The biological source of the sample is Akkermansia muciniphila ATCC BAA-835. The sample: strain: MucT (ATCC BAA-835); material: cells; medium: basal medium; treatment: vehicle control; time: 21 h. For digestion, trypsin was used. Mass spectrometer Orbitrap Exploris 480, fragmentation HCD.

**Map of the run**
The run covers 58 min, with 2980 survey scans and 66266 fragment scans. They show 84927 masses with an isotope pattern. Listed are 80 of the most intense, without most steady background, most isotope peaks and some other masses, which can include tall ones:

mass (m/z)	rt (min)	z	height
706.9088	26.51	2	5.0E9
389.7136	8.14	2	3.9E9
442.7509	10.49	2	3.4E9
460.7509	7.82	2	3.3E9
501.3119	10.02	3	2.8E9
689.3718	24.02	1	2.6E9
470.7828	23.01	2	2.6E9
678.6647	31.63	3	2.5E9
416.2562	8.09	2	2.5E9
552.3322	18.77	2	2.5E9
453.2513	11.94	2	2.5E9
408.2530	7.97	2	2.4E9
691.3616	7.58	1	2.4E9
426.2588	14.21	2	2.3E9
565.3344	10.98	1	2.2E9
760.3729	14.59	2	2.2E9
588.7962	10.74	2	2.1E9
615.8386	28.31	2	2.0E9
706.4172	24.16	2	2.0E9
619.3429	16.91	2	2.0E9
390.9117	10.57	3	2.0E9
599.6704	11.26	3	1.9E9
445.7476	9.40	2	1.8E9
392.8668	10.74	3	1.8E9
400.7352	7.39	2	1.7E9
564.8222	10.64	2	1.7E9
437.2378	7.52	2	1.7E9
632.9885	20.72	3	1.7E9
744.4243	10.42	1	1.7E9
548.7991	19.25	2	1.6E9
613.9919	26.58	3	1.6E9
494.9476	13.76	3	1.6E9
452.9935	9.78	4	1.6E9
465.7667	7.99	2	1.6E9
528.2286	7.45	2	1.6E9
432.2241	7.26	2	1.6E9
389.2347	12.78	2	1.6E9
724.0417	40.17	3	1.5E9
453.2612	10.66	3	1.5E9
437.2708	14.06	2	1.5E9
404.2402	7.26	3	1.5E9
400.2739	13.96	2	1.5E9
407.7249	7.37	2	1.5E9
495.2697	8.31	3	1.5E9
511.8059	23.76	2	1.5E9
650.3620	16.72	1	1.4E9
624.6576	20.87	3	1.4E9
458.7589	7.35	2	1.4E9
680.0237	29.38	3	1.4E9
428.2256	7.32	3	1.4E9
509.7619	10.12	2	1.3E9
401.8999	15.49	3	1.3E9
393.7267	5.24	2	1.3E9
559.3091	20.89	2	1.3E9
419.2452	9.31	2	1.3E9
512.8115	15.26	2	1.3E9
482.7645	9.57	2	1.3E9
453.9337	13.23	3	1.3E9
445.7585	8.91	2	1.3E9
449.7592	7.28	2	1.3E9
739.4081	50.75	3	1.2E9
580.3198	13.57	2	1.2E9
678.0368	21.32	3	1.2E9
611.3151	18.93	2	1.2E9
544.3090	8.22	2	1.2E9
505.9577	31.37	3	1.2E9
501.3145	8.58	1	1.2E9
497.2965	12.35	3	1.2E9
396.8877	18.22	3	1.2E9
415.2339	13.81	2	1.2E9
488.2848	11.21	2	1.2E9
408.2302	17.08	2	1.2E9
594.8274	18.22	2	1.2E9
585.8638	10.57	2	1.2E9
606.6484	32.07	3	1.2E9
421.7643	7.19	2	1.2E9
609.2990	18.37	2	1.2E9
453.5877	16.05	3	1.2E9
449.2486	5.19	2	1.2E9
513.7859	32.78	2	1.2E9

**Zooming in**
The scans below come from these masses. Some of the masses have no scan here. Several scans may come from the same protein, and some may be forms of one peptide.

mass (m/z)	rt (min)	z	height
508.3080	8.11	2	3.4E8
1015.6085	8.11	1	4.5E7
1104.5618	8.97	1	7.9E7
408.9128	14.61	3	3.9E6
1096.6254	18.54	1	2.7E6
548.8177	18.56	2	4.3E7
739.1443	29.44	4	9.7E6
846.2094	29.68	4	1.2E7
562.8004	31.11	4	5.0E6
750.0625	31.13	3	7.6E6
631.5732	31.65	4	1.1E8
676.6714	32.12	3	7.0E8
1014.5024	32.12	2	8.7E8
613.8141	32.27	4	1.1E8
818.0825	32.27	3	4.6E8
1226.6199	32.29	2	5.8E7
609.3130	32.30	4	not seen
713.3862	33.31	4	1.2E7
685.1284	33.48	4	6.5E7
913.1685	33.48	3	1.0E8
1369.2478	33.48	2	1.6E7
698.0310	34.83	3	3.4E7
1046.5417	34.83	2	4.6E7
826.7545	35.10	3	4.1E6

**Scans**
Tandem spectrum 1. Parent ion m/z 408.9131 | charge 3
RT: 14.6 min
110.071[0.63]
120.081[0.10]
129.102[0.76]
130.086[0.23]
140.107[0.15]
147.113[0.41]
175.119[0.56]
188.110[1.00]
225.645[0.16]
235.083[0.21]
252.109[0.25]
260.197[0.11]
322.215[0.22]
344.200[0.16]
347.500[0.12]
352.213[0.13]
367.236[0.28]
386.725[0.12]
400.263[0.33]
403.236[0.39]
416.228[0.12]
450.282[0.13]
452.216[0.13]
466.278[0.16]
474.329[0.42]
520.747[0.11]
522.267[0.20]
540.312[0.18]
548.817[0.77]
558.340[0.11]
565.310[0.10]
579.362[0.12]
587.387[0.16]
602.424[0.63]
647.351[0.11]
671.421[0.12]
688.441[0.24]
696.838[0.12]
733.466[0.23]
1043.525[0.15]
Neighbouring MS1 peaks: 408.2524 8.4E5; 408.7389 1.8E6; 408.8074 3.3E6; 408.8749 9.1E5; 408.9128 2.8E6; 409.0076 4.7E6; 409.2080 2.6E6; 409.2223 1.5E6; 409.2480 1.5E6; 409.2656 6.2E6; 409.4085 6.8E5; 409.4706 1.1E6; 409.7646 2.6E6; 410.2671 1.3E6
Candidates:
1. KYRLVDFKR, high
Protein: Large ribosomal subunit protein uL2 (rplB, B2UMT7)
Peaks accounted for: Imm-F = 120.081 | y1 = 175.119 | y3++ = 225.645 | precursor-NH3+++ = 403.236 | y3 = 450.282 | y8++ = 548.817 | y4 = 565.310 | y5-NH3 = 647.351

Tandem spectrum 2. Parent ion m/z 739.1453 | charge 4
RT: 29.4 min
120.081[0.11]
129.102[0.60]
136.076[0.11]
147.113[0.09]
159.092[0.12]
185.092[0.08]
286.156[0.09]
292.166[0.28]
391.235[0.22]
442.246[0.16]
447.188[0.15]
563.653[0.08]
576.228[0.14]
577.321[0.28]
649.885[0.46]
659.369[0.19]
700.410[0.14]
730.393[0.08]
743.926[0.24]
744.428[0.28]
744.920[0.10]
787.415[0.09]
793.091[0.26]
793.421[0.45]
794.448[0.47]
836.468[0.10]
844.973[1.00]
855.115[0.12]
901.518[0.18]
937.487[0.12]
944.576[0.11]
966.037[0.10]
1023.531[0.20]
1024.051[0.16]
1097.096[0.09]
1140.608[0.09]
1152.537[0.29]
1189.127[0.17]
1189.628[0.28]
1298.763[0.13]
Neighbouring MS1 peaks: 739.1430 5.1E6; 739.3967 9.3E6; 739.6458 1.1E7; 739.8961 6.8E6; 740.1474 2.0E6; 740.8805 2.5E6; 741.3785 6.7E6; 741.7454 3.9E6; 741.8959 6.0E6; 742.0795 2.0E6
Candidates:
1. YKVWPSFDEITTSTPEKSLCRPLKK, high
Protein: Large ribosomal subunit protein uL2 (rplB, B2UMT7)
Peaks accounted for: Imm-F = 120.081 | y1-H2O = 129.102 | Imm-Y = 136.076 | y1 = 147.113 | Imm-W = 159.092 | int PS = 185.092 | int VW = 286.156 | b2 = 292.166 | b3 = 391.235 | int PSFD = 447.188 | y15+++ = 563.653 | int PSFDE = 576.228 | b4 = 577.321 | y11++ = 649.885 | y12++ = 700.410 | y13++ = 743.926 | y13++ 13C = 744.428 | y21+++ = 793.091 | y21+++ 13C = 793.421 | y14++ = 794.448 | y15-NH3++ = 836.468 | y15++ = 844.973 | y22+++ = 855.115 | y16++ = 901.518 | y8 = 944.576 | y17++ = 966.037 | y19++ = 1097.096 | y20++ = 1140.608 | b9 = 1152.537 | y21++ = 1189.127 | y21++ 13C = 1189.628 | y11 = 1298.763

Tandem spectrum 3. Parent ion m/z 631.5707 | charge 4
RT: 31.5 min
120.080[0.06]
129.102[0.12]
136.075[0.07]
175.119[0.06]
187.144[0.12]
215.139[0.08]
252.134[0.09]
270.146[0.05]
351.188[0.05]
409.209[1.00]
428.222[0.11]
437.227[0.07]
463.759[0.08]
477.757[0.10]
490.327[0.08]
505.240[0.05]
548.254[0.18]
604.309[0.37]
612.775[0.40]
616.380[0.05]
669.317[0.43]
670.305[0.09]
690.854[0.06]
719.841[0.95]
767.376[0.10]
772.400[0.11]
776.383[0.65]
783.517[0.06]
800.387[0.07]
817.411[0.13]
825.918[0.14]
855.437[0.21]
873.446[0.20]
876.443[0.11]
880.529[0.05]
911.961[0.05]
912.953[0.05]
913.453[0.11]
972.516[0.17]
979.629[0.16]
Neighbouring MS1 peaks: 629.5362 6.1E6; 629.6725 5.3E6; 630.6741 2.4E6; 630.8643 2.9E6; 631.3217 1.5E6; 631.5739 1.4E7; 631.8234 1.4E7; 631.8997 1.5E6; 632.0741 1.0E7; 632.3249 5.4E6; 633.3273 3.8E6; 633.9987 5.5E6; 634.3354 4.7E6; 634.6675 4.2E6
Candidates:
1. NKFDVPATVLTIEYDPNRTC[+71.0371]R, medium
Protein: Large ribosomal subunit protein uL2 (rplB, B2UMT7), if the peptide is right
Peaks accounted for: Imm-F = 120.080 | Imm-Y = 136.075 | y1 = 175.119 | int LT-CO = 187.144 | int LT = 215.139 | int PAT-H2O = 252.134 | int PAT = 270.146 | b6++ = 351.188 | y6++ = 409.209 | b8-H2O++ = 428.222 | b8++ = 437.227 | b9-H2O++ = 477.757 | b4 = 505.240 | y8++ = 548.254 | b5 = 604.309 | y9++ = 612.775 | y10++ = 669.317 | y11++ = 719.841 | y12-H2O++ = 767.376 | b7 = 772.400 | y12++ = 776.383 | y6-NH3 = 800.387 | y6 = 817.411 | y13++ = 825.918 | b8-H2O = 855.437 | b8 = 873.446 | y14++ = 876.443 | y15++ = 911.961 | b9 = 972.516

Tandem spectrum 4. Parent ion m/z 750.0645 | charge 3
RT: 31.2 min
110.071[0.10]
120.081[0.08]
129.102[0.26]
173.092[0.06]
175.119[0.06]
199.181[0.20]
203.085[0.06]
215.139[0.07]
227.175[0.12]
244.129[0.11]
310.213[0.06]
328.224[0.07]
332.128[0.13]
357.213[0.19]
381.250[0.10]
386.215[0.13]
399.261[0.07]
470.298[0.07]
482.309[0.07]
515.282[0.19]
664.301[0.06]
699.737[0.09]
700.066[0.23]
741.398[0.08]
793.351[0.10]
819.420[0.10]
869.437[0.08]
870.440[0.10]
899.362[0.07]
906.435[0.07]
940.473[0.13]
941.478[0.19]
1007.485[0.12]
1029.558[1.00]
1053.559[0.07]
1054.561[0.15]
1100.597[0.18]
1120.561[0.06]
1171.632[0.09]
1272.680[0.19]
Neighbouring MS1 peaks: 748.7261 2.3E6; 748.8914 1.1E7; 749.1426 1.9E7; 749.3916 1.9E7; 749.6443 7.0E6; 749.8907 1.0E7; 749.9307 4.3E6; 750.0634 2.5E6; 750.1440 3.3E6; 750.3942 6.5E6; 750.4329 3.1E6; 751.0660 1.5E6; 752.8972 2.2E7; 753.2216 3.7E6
Candidates:
1. RNKFDVPATVLTIEYDPNR, fairly high
Protein: Large ribosomal subunit protein uL2 (rplB, B2UMT7)
Peaks accounted for: Imm-F = 120.081 | y1 = 175.119 | y3 = 386.215 | b9++ = 515.282 | y5 = 664.301 | y6 = 793.351 | y7 = 906.435 | y8 = 1007.485 | b9 = 1029.558 | y9 = 1120.561
Likely interfering peptide: LITAAPITTIEEAR/2 at m/z 749.93, with b2 = 227.175 | b3 = 328.224 | b4 = 399.261 | b5 = 470.298 | y7 = 819.420 | y10 = 1100.597 | y11 = 1171.632 | y12 = 1272.680

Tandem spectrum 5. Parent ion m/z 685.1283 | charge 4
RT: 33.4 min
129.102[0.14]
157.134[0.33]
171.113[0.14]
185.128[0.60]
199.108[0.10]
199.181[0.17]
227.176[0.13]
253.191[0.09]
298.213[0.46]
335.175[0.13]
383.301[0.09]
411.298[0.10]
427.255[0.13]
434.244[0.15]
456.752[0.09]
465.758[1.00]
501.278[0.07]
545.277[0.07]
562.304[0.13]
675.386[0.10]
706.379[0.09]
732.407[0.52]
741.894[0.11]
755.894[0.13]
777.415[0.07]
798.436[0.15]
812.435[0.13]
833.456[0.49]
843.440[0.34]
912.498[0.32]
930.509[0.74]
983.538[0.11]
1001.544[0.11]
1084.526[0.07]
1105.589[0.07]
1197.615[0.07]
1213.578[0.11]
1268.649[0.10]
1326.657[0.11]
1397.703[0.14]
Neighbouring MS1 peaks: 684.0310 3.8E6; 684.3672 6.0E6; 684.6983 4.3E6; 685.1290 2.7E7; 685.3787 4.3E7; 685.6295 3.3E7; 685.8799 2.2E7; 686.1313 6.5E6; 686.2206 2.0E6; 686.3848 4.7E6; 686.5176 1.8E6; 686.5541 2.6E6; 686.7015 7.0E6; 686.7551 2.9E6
Candidates:
1. IALIEYKDGEKSYILAPTGLQVGMK, high
Protein: Large ribosomal subunit protein uL2 (rplB, B2UMT7)
Peaks accounted for: y1-H2O = 129.102 | a2 = 157.134 | int GL = 171.113 | b2 = 185.128 | int PT = 199.108 | int LI-CO = 199.181 | int LI = 227.176 | b3 = 298.213 | y3 = 335.175 | a4 = 383.301 | b4 = 411.298 | int ALIE = 427.255 | y4 = 434.244 | y9-H2O++ = 456.752 | y9++ = 465.758 | y10++ = 501.278 | y5-NH3 = 545.277 | y5 = 562.304 | y6 = 675.386 | y7 = 732.407 | b13++ = 755.894 | b14++ = 812.435 | y8 = 833.456 | y9-H2O = 912.498 | y9 = 930.509 | y10-H2O = 983.538 | y10 = 1001.544

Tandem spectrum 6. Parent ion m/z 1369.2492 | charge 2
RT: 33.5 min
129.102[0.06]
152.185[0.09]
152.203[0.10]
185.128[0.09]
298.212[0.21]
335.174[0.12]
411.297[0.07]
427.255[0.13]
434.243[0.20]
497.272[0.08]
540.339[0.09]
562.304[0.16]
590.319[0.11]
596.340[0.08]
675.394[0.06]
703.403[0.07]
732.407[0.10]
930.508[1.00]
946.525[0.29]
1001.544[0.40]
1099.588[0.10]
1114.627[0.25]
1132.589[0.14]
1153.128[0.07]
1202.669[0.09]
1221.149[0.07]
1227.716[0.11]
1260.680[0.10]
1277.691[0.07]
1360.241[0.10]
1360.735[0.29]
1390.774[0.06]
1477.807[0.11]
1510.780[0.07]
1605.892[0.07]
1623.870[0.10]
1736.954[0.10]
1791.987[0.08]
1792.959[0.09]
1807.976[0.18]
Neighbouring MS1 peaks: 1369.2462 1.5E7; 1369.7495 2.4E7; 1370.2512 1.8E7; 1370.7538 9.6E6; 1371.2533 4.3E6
The same neutral mass as scan 5, in a different charge state and at about the same time. Recurring here: scan 5's b3, b4, y3, y4, y5, y7, y9 and y10.
Candidates:
1. IALIEYKDGEKSYILAPTGLQVGMK, high
Protein: Large ribosomal subunit protein uL2 (rplB, B2UMT7)
Peaks accounted for: y1-H2O = 129.102 | b2 = 185.128 | b3 = 298.212 | y3 = 335.174 | b4 = 411.297 | int ALIE = 427.255 | y4 = 434.243 | int PTGLQ = 497.272 | b5 = 540.339 | y5 = 562.304 | int PTGLQV = 596.340 | b6 = 703.403 | y7 = 732.407 | y9 = 930.508 | b8 = 946.525 | y10 = 1001.544 | y20++ = 1099.588 | y11 = 1114.627 | b10 = 1132.589 | y12 = 1227.716 | b11 = 1260.680 | precursor-H2O++ = 1360.241 | precursor-NH3++ = 1360.735 | y13 = 1390.774 | y14 = 1477.807 | b13 = 1510.780 | y15 = 1605.892 | b14 = 1623.870 | b15 = 1736.954 | b16 = 1807.976

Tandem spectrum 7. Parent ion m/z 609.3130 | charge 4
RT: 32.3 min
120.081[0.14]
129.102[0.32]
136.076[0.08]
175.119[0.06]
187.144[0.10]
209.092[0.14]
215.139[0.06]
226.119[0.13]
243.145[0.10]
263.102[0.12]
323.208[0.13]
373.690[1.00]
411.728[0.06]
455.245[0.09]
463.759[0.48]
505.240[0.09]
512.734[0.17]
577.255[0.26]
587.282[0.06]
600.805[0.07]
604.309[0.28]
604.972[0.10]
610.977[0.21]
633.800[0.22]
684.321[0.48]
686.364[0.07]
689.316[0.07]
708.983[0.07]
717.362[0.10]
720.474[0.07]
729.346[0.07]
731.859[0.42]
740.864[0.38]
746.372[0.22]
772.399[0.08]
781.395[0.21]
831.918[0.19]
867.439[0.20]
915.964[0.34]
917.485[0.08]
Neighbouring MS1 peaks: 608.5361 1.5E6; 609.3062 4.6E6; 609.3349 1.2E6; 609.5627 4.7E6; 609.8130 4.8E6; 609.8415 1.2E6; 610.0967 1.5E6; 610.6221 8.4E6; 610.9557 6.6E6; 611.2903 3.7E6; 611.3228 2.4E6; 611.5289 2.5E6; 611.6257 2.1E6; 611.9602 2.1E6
Candidates:
1. NKFDVPAT[-18.0106]VLTIEYDPNRTCR, low
2. NKFDVPATVLT[-18.0106]IEYDPNRTCR, very low
Protein: Large ribosomal subunit protein uL2 (rplB, B2UMT7), if the peptide is right
Peaks accounted for (best match): Imm-F = 120.081 | Imm-Y = 136.076 | y1 = 175.119 | int LT-CO = 187.144 | int LT = 215.139 | b2-NH3 = 226.119 | b2 = 243.145 | int FD = 263.102 | y6++ = 373.690 | b4 = 505.240 | y8++ = 512.734 | y9++ = 577.255 | b5-NH3 = 587.282 | b5 = 604.309 | y16+++ = 610.977 | y10++ = 633.800 | y11++ = 684.321 | y6-NH3 = 729.346 | y12-H2O++ = 731.859 | y12++ = 740.864 | y6 = 746.372 | b7 = 772.399 | y13-H2O++ = 781.395 | y14++ = 831.918 | y15++ = 867.439 | y16++ = 915.964

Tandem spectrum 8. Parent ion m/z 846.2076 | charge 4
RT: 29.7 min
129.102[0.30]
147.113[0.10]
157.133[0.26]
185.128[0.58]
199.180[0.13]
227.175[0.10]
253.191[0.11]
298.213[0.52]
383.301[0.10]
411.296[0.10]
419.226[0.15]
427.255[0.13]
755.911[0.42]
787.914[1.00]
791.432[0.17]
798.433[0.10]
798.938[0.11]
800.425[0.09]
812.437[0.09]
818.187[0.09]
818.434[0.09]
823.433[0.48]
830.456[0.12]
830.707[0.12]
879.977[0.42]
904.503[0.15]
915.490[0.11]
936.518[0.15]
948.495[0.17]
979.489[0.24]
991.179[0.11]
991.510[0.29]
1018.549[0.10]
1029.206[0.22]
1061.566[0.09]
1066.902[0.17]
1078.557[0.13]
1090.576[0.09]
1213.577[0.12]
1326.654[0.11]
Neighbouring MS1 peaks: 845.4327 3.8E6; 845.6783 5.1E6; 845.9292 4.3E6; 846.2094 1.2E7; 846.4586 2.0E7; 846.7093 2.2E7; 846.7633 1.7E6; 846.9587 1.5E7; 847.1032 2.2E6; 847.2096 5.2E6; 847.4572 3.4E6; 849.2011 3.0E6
Relative to scan 5, the neutral mass is about 644.32 Da heavier. Recurring here: scan 5's b2, b3, b4 and b14++. Moved by the same mass, divided by the ion's charge: scan 5's y3 to 979.489 (y9 here), y4 to 1078.557 (y10 here), y9++ to 787.914 (y15++ here), y10++ to 823.433 (y16++ here).
Candidates:
1. IALIEYKDGEKSYILAPTGLQVGM[+15.9949]KVESGQK, fairly high
Protein: Large ribosomal subunit protein uL2 (rplB, B2UMT7)
Peaks accounted for: y1-H2O = 129.102 | y1 = 147.113 | a2 = 157.133 | b2 = 185.128 | int LI-CO = 199.180 | int LI = 227.175 | b3 = 298.213 | a4 = 383.301 | b4 = 411.296 | y4 = 419.226 | int ALIE = 427.255 | y15-CH4SO++ = 755.911 | y15++ = 787.914 | y16-CH4SO++ = 791.432 | b14++ = 812.437 | y16++ = 823.433 | y17++ = 879.977 | b16++ = 904.503 | y9-CH4SO = 915.490 | y18++ = 936.518 | y9 = 979.489 | y27+++ = 991.179 | y27+++ 13C = 991.510 | y20++ = 1061.566 | y10 = 1078.557

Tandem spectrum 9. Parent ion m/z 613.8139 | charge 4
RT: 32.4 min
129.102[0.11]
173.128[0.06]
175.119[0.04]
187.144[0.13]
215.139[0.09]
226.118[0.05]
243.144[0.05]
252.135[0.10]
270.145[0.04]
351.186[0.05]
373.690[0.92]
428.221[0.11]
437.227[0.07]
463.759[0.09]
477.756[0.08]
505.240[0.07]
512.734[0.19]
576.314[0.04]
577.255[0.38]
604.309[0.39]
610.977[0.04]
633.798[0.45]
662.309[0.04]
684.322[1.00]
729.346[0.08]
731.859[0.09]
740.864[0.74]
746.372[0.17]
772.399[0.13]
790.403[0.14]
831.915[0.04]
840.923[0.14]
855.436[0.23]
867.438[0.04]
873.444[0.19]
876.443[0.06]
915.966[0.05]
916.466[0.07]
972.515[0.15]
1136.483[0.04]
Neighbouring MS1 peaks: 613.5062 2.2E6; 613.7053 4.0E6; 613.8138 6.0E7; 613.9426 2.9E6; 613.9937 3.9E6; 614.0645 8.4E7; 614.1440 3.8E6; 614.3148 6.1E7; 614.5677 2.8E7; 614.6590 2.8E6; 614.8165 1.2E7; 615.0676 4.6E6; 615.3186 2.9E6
Candidates:
1. NKFDVPATVLTIEYDPNRTCR, high
Protein: Large ribosomal subunit protein uL2 (rplB, B2UMT7)
Peaks accounted for: y1 = 175.119 | int LT-CO = 187.144 | int LT = 215.139 | b2-NH3 = 226.118 | b2 = 243.144 | int PAT-H2O = 252.135 | int PAT = 270.145 | b6++ = 351.186 | y6++ = 373.690 | b8-H2O++ = 428.221 | b8++ = 437.227 | b9-H2O++ = 477.756 | b4 = 505.240 | y8++ = 512.734 | a5 = 576.314 | y9++ = 577.255 | b5 = 604.309 | y10++ = 633.798 | y11++ = 684.322 | y6-NH3 = 729.346 | y12-H2O++ = 731.859 | y12++ = 740.864 | y6 = 746.372 | b7 = 772.399 | y13++ = 790.403 | y14-H2O++ = 831.915 | y14++ = 840.923 | b8-H2O = 855.436 | y15-H2O++ = 867.438 | b8 = 873.444 | y15++ = 876.443 | y16-H2O++ = 915.966 | y16-H2O++ 13C = 916.466 | b9 = 972.515 | y9-NH3 = 1136.483

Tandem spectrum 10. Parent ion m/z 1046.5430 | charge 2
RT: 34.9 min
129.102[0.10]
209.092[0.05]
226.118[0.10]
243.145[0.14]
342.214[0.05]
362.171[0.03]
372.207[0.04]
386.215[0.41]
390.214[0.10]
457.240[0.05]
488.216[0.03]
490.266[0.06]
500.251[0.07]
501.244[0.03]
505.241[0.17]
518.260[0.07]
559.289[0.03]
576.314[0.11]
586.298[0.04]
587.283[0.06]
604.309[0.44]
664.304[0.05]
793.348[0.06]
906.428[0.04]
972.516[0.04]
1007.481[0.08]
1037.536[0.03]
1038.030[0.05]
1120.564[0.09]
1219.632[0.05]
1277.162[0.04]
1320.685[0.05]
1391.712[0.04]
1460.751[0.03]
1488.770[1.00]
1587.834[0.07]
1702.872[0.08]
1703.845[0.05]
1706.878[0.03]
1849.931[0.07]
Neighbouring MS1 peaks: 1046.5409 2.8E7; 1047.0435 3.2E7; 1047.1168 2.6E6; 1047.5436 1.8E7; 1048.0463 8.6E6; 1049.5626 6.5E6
Relative to scan 4, the neutral mass is about 156.10 Da lighter. Recurring here: that scan's y3, y5, y6, y7, y8 and y9.
Candidates:
1. NKFDVPATVLTIEYDPNR, high
Protein: Large ribosomal subunit protein uL2 (rplB, B2UMT7)
Peaks accounted for: b2-NH3 = 226.118 | b2 = 243.145 | int FDV = 362.171 | b3-H2O = 372.207 | y3 = 386.215 | b3 = 390.214 | b4-NH3 = 488.216 | int KFDV = 490.266 | y4 = 501.244 | b4 = 505.241 | a5 = 576.314 | b5-H2O = 586.298 | b5-NH3 = 587.283 | b5 = 604.309 | y5 = 664.304 | y6 = 793.348 | y7 = 906.428 | b9 = 972.516 | y8 = 1007.481 | precursor-H2O++ = 1037.536 | precursor-NH3++ = 1038.030 | y9 = 1120.564 | y10 = 1219.632 | y11 = 1320.685 | y12 = 1391.712 | y13 = 1488.770 | y14 = 1587.834 | y15 = 1702.872 | b15 = 1706.878 | y16 = 1849.931

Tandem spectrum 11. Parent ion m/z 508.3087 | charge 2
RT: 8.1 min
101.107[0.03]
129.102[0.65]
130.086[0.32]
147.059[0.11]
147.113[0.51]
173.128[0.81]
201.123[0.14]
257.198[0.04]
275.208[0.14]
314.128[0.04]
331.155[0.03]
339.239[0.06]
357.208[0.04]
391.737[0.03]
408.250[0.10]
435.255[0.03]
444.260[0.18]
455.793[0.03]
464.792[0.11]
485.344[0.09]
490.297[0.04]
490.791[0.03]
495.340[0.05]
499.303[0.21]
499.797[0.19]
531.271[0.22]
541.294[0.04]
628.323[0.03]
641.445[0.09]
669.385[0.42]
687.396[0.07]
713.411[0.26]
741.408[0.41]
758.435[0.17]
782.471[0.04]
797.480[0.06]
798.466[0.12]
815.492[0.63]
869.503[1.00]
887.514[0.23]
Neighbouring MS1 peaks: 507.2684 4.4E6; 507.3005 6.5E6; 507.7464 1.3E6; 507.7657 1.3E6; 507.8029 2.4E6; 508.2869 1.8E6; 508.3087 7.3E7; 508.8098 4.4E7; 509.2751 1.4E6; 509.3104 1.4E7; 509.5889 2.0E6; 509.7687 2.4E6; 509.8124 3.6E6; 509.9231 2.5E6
Candidates:
1. SLC[+71.0371]RPLKK, fairly high
Protein: Large ribosomal subunit protein uL2 (rplB, B2UMT7)
Peaks accounted for: Imm-K = 101.107 | y1-H2O = 129.102 | y1-NH3 = 130.086 | y1 = 147.113 | a2 = 173.128 | b2 = 201.123 | y2-H2O = 257.198 | y2 = 275.208 | int C[+71.0371]R = 331.155 | int PLK = 339.239 | y6++ = 408.250 | b7++ = 435.255 | y7++ = 464.792 | y4 = 485.344 | int RPLK = 495.340 | precursor-H2O++ = 499.303 | precursor-NH3++ = 499.797 | b4 = 531.271 | int LC[+71.0371]RP = 541.294 | b5 = 628.323 | y5 = 641.445 | a6 = 713.411 | b6 = 741.408 | y6-NH3 = 798.466 | y6 = 815.492 | b7 = 869.503

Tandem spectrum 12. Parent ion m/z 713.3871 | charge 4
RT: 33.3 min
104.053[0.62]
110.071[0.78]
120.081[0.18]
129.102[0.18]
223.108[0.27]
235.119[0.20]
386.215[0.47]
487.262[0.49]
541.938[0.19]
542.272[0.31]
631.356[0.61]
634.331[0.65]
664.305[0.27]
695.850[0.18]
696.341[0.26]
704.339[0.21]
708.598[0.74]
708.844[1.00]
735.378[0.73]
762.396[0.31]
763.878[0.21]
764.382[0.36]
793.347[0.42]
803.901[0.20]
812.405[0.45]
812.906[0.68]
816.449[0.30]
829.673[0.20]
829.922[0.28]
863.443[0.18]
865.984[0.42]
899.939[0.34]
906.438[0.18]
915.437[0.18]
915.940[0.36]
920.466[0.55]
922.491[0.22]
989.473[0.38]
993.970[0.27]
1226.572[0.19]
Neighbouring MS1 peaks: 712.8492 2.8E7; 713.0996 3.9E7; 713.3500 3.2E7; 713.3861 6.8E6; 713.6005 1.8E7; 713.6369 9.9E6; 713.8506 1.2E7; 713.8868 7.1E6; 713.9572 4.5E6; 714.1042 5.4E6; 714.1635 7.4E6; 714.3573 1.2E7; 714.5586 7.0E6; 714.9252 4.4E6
Compared with scan 4, the neutral mass is about 602.35 Da heavier. Shared peaks include that scan's y3, y5, y6 and y7. Moved by the same mass, divided by the ion's charge: scan 4's b9++ to 816.449 (b14++ here).
Candidates:
1. LVDFKRNKFDVPATVLTIEYDPNR, fairly high
Protein: Large ribosomal subunit protein uL2 (rplB, B2UMT7)
Peaks accounted for: Imm-F = 120.081 | y3 = 386.215 | y5 = 664.305 | y6 = 793.347 | b14++ = 816.449 | b15++ = 865.984 | y7 = 906.438 | y8-H2O = 989.473
Likely interfering peptide: RVLFDMTGMSSPHLEQFHTFGAPSR/4 at m/z 712.85, with y5 = 487.262 | b5 = 631.356 | y6 = 634.331 | y7 = 735.378 | b6 = 762.396 | b7 = 863.443 | b8 = 920.466

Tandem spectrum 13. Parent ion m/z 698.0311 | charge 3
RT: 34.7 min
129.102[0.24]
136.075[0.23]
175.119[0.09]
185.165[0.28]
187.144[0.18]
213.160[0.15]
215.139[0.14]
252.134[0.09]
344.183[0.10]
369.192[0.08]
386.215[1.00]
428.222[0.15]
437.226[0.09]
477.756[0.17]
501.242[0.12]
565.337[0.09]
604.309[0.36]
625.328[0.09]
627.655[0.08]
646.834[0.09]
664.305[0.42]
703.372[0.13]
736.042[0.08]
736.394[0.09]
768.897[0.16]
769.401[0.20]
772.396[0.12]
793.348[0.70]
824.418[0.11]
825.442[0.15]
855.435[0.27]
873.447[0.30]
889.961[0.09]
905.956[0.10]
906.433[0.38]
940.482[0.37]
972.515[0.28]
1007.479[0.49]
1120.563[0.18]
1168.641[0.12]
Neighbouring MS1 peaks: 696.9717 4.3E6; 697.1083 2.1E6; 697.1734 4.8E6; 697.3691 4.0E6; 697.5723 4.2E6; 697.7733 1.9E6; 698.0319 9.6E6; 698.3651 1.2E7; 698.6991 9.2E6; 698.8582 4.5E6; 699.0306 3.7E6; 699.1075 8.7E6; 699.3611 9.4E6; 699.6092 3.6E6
The same neutral mass as scan 10, in a different charge state and at about the same time. The peaks in common include that scan's b9, y3, y4, y5, y6, y7, y8 and y9.
Candidates:
1. NKFDVPATVLTIEYDPNR, high
Protein: Large ribosomal subunit protein uL2 (rplB, B2UMT7)
Peaks accounted for: Imm-Y = 136.075 | y1 = 175.119 | int VL-CO = 185.165 | int LT-CO = 187.144 | int VL = 213.160 | int LT = 215.139 | int TIE = 344.183 | y3-NH3 = 369.192 | y3 = 386.215 | b8-H2O++ = 428.222 | b8++ = 437.226 | b9-H2O++ = 477.756 | y4 = 501.242 | b5 = 604.309 | y5 = 664.305 | b7 = 772.396 | y6 = 793.348 | b8-H2O = 855.435 | b8 = 873.447 | y7 = 906.433 | b9 = 972.515 | y8 = 1007.479 | y9 = 1120.563 | b11-H2O = 1168.641

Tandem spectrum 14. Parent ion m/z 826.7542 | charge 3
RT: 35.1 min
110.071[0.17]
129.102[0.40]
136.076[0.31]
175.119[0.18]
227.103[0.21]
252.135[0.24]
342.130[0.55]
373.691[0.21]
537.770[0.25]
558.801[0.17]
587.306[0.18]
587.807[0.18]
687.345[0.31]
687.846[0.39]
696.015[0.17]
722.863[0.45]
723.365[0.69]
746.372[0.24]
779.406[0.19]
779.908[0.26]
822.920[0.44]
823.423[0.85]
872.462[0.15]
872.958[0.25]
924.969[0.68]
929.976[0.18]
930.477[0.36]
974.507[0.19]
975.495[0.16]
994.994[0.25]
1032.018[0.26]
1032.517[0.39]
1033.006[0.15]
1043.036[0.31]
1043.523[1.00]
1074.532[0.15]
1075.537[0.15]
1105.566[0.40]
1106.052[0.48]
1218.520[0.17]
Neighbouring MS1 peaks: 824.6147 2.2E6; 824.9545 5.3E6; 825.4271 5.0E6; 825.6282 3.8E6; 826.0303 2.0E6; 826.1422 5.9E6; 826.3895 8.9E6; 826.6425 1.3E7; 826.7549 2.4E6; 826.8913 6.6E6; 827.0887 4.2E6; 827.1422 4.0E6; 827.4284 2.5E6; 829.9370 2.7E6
Candidates:
1. [+26.0157]-NKFDVPATVLTIEYDPNRTCR, very low
Protein: Large ribosomal subunit protein uL2 (rplB, B2UMT7), if the peptide is right
Peaks accounted for: Imm-Y = 136.076 | y1 = 175.119 | b2-NH3 = 252.135 | y6++ = 373.691 | y6 = 746.372 | y16++ = 924.969 | y17++ = 974.507 | y18++ = 1032.018 | y18++ 13C = 1032.517

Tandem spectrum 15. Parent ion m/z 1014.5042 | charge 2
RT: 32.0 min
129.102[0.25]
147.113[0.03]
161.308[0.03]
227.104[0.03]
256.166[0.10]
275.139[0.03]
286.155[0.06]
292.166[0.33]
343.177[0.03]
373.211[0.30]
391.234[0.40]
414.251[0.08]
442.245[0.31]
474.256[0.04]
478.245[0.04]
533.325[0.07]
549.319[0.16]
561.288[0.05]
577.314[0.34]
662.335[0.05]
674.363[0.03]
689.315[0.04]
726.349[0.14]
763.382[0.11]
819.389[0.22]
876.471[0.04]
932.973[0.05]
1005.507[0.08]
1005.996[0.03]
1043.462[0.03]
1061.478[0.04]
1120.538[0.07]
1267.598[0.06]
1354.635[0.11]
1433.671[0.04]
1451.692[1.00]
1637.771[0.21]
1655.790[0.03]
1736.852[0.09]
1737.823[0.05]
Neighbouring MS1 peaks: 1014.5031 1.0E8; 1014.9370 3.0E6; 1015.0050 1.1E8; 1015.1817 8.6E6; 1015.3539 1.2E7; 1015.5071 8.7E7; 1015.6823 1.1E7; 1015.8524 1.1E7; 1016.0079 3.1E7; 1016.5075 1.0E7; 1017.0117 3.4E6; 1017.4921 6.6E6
Relative to scan 2, this peptide measures about 925.56 Da lighter. Recurring here: scan 2's b2, b3, b4 and y1. Shifted by that mass, divided by the ion's charge: scan 2's y11 to 373.211 (y3 here), y21++ to 726.349 (y13++ here).
Candidates:
1. YKVWPSFDEITTSTPEK, high
Protein: Large ribosomal subunit protein uL2 (rplB, B2UMT7)
Peaks accounted for: y1-H2O = 129.102 | y1 = 147.113 | int PE = 227.104 | b2-NH3 = 275.139 | int VW = 286.155 | b2 = 292.166 | y3 = 373.211 | b3 = 391.234 | int KVW = 414.251 | y4 = 474.256 | a4 = 549.319 | y5 = 561.288 | b4 = 577.314 | y6 = 662.335 | b5 = 674.363 | int PSFDEI = 689.315 | y13++ = 726.349 | y7 = 763.382 | y14++ = 819.389 | y8 = 876.471 | y16++ = 932.973 | y9 = 1005.507 | precursor-NH3++ = 1005.996 | y10 = 1120.538 | y11 = 1267.598 | y12 = 1354.635 | y13-H2O = 1433.671 | y13 = 1451.692 | y14 = 1637.771 | b14 = 1655.790 | y15 = 1736.852

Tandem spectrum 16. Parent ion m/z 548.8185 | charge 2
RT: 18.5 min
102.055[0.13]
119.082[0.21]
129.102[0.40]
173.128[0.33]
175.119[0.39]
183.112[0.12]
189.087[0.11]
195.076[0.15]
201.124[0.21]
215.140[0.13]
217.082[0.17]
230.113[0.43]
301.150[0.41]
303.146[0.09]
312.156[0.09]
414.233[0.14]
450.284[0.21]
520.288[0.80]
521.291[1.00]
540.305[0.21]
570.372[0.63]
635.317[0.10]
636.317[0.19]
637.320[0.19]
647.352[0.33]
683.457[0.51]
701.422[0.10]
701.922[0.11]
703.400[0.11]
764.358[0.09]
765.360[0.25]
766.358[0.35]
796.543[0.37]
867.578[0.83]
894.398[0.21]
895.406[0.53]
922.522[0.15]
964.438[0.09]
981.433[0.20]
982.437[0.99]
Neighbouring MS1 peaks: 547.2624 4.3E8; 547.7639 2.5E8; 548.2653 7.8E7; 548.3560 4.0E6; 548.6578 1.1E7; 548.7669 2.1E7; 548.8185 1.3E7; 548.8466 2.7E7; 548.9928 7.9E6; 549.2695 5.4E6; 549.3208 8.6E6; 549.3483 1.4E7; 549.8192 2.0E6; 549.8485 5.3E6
Candidates:
1. YRLVDFKR, fairly high
Protein: Large ribosomal subunit protein uL2 (rplB, B2UMT7)
Peaks accounted for: y1 = 175.119 | b2-NH3 = 303.146 | y3 = 450.284 | precursor-NH3++ = 540.305 | b5 = 647.352 | b7 = 922.522
Likely interfering peptide: TQAILPLRGK/2 at m/z 548.85, with b2 = 230.113 | b3 = 301.150 | b4 = 414.233 | y5 = 570.372 | y6 = 683.457 | y7 = 796.543 | y8 = 867.578

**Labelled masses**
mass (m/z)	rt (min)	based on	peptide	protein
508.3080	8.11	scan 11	SLC[+71.0371]RPLKK	rplB
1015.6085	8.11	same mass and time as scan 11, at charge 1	SLC[+71.0371]RPLKK	rplB
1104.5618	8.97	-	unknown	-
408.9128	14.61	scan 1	KYRLVDFKR	rplB
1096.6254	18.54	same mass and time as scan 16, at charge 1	YRLVDFKR	rplB
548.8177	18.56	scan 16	YRLVDFKR	rplB
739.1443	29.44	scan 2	YKVWPSFDEITTSTPEKSLCRPLKK	rplB
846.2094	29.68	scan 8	IALIEYKDGEKSYILAPTGLQVGM[+15.9949]KVESGQK	rplB
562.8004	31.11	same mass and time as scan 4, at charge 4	RNKFDVPATVLTIEYDPNR	rplB
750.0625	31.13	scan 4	RNKFDVPATVLTIEYDPNR	rplB
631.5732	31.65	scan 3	NKFDVPATVLTIEYDPNRTC[+71.0371]R (uncertain)	rplB, if the peptide is right
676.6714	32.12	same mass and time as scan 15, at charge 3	YKVWPSFDEITTSTPEK	rplB
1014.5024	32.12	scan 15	YKVWPSFDEITTSTPEK	rplB
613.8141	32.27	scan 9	NKFDVPATVLTIEYDPNRTCR	rplB
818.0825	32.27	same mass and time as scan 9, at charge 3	NKFDVPATVLTIEYDPNRTCR	rplB
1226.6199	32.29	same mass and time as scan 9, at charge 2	NKFDVPATVLTIEYDPNRTCR	rplB
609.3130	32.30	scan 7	NKFDVPAT[-18.0106]VLTIEYDPNRTCR (uncertain)	rplB, if the peptide is right
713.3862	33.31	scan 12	LVDFKRNKFDVPATVLTIEYDPNR	rplB
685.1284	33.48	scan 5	IALIEYKDGEKSYILAPTGLQVGMK	rplB
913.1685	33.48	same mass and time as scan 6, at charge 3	IALIEYKDGEKSYILAPTGLQVGMK	rplB
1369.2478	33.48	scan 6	IALIEYKDGEKSYILAPTGLQVGMK	rplB
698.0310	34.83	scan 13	NKFDVPATVLTIEYDPNR	rplB
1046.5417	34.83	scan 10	NKFDVPATVLTIEYDPNR	rplB
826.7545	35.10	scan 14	[+26.0157]-NKFDVPATVLTIEYDPNRTCR (only a guess)	rplB, if the peptide is right

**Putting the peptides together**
- Scans 1, 2, 4, 5, 6, 8, 9, 10, 11, 12, 13, 15 and 16: 11 peptides of Large ribosomal subunit protein uL2 (rplB, B2UMT7). These scans cover residues 15-39 and 61-121 of its 278 residues. Scans 3, 7 and 14 may belong here too.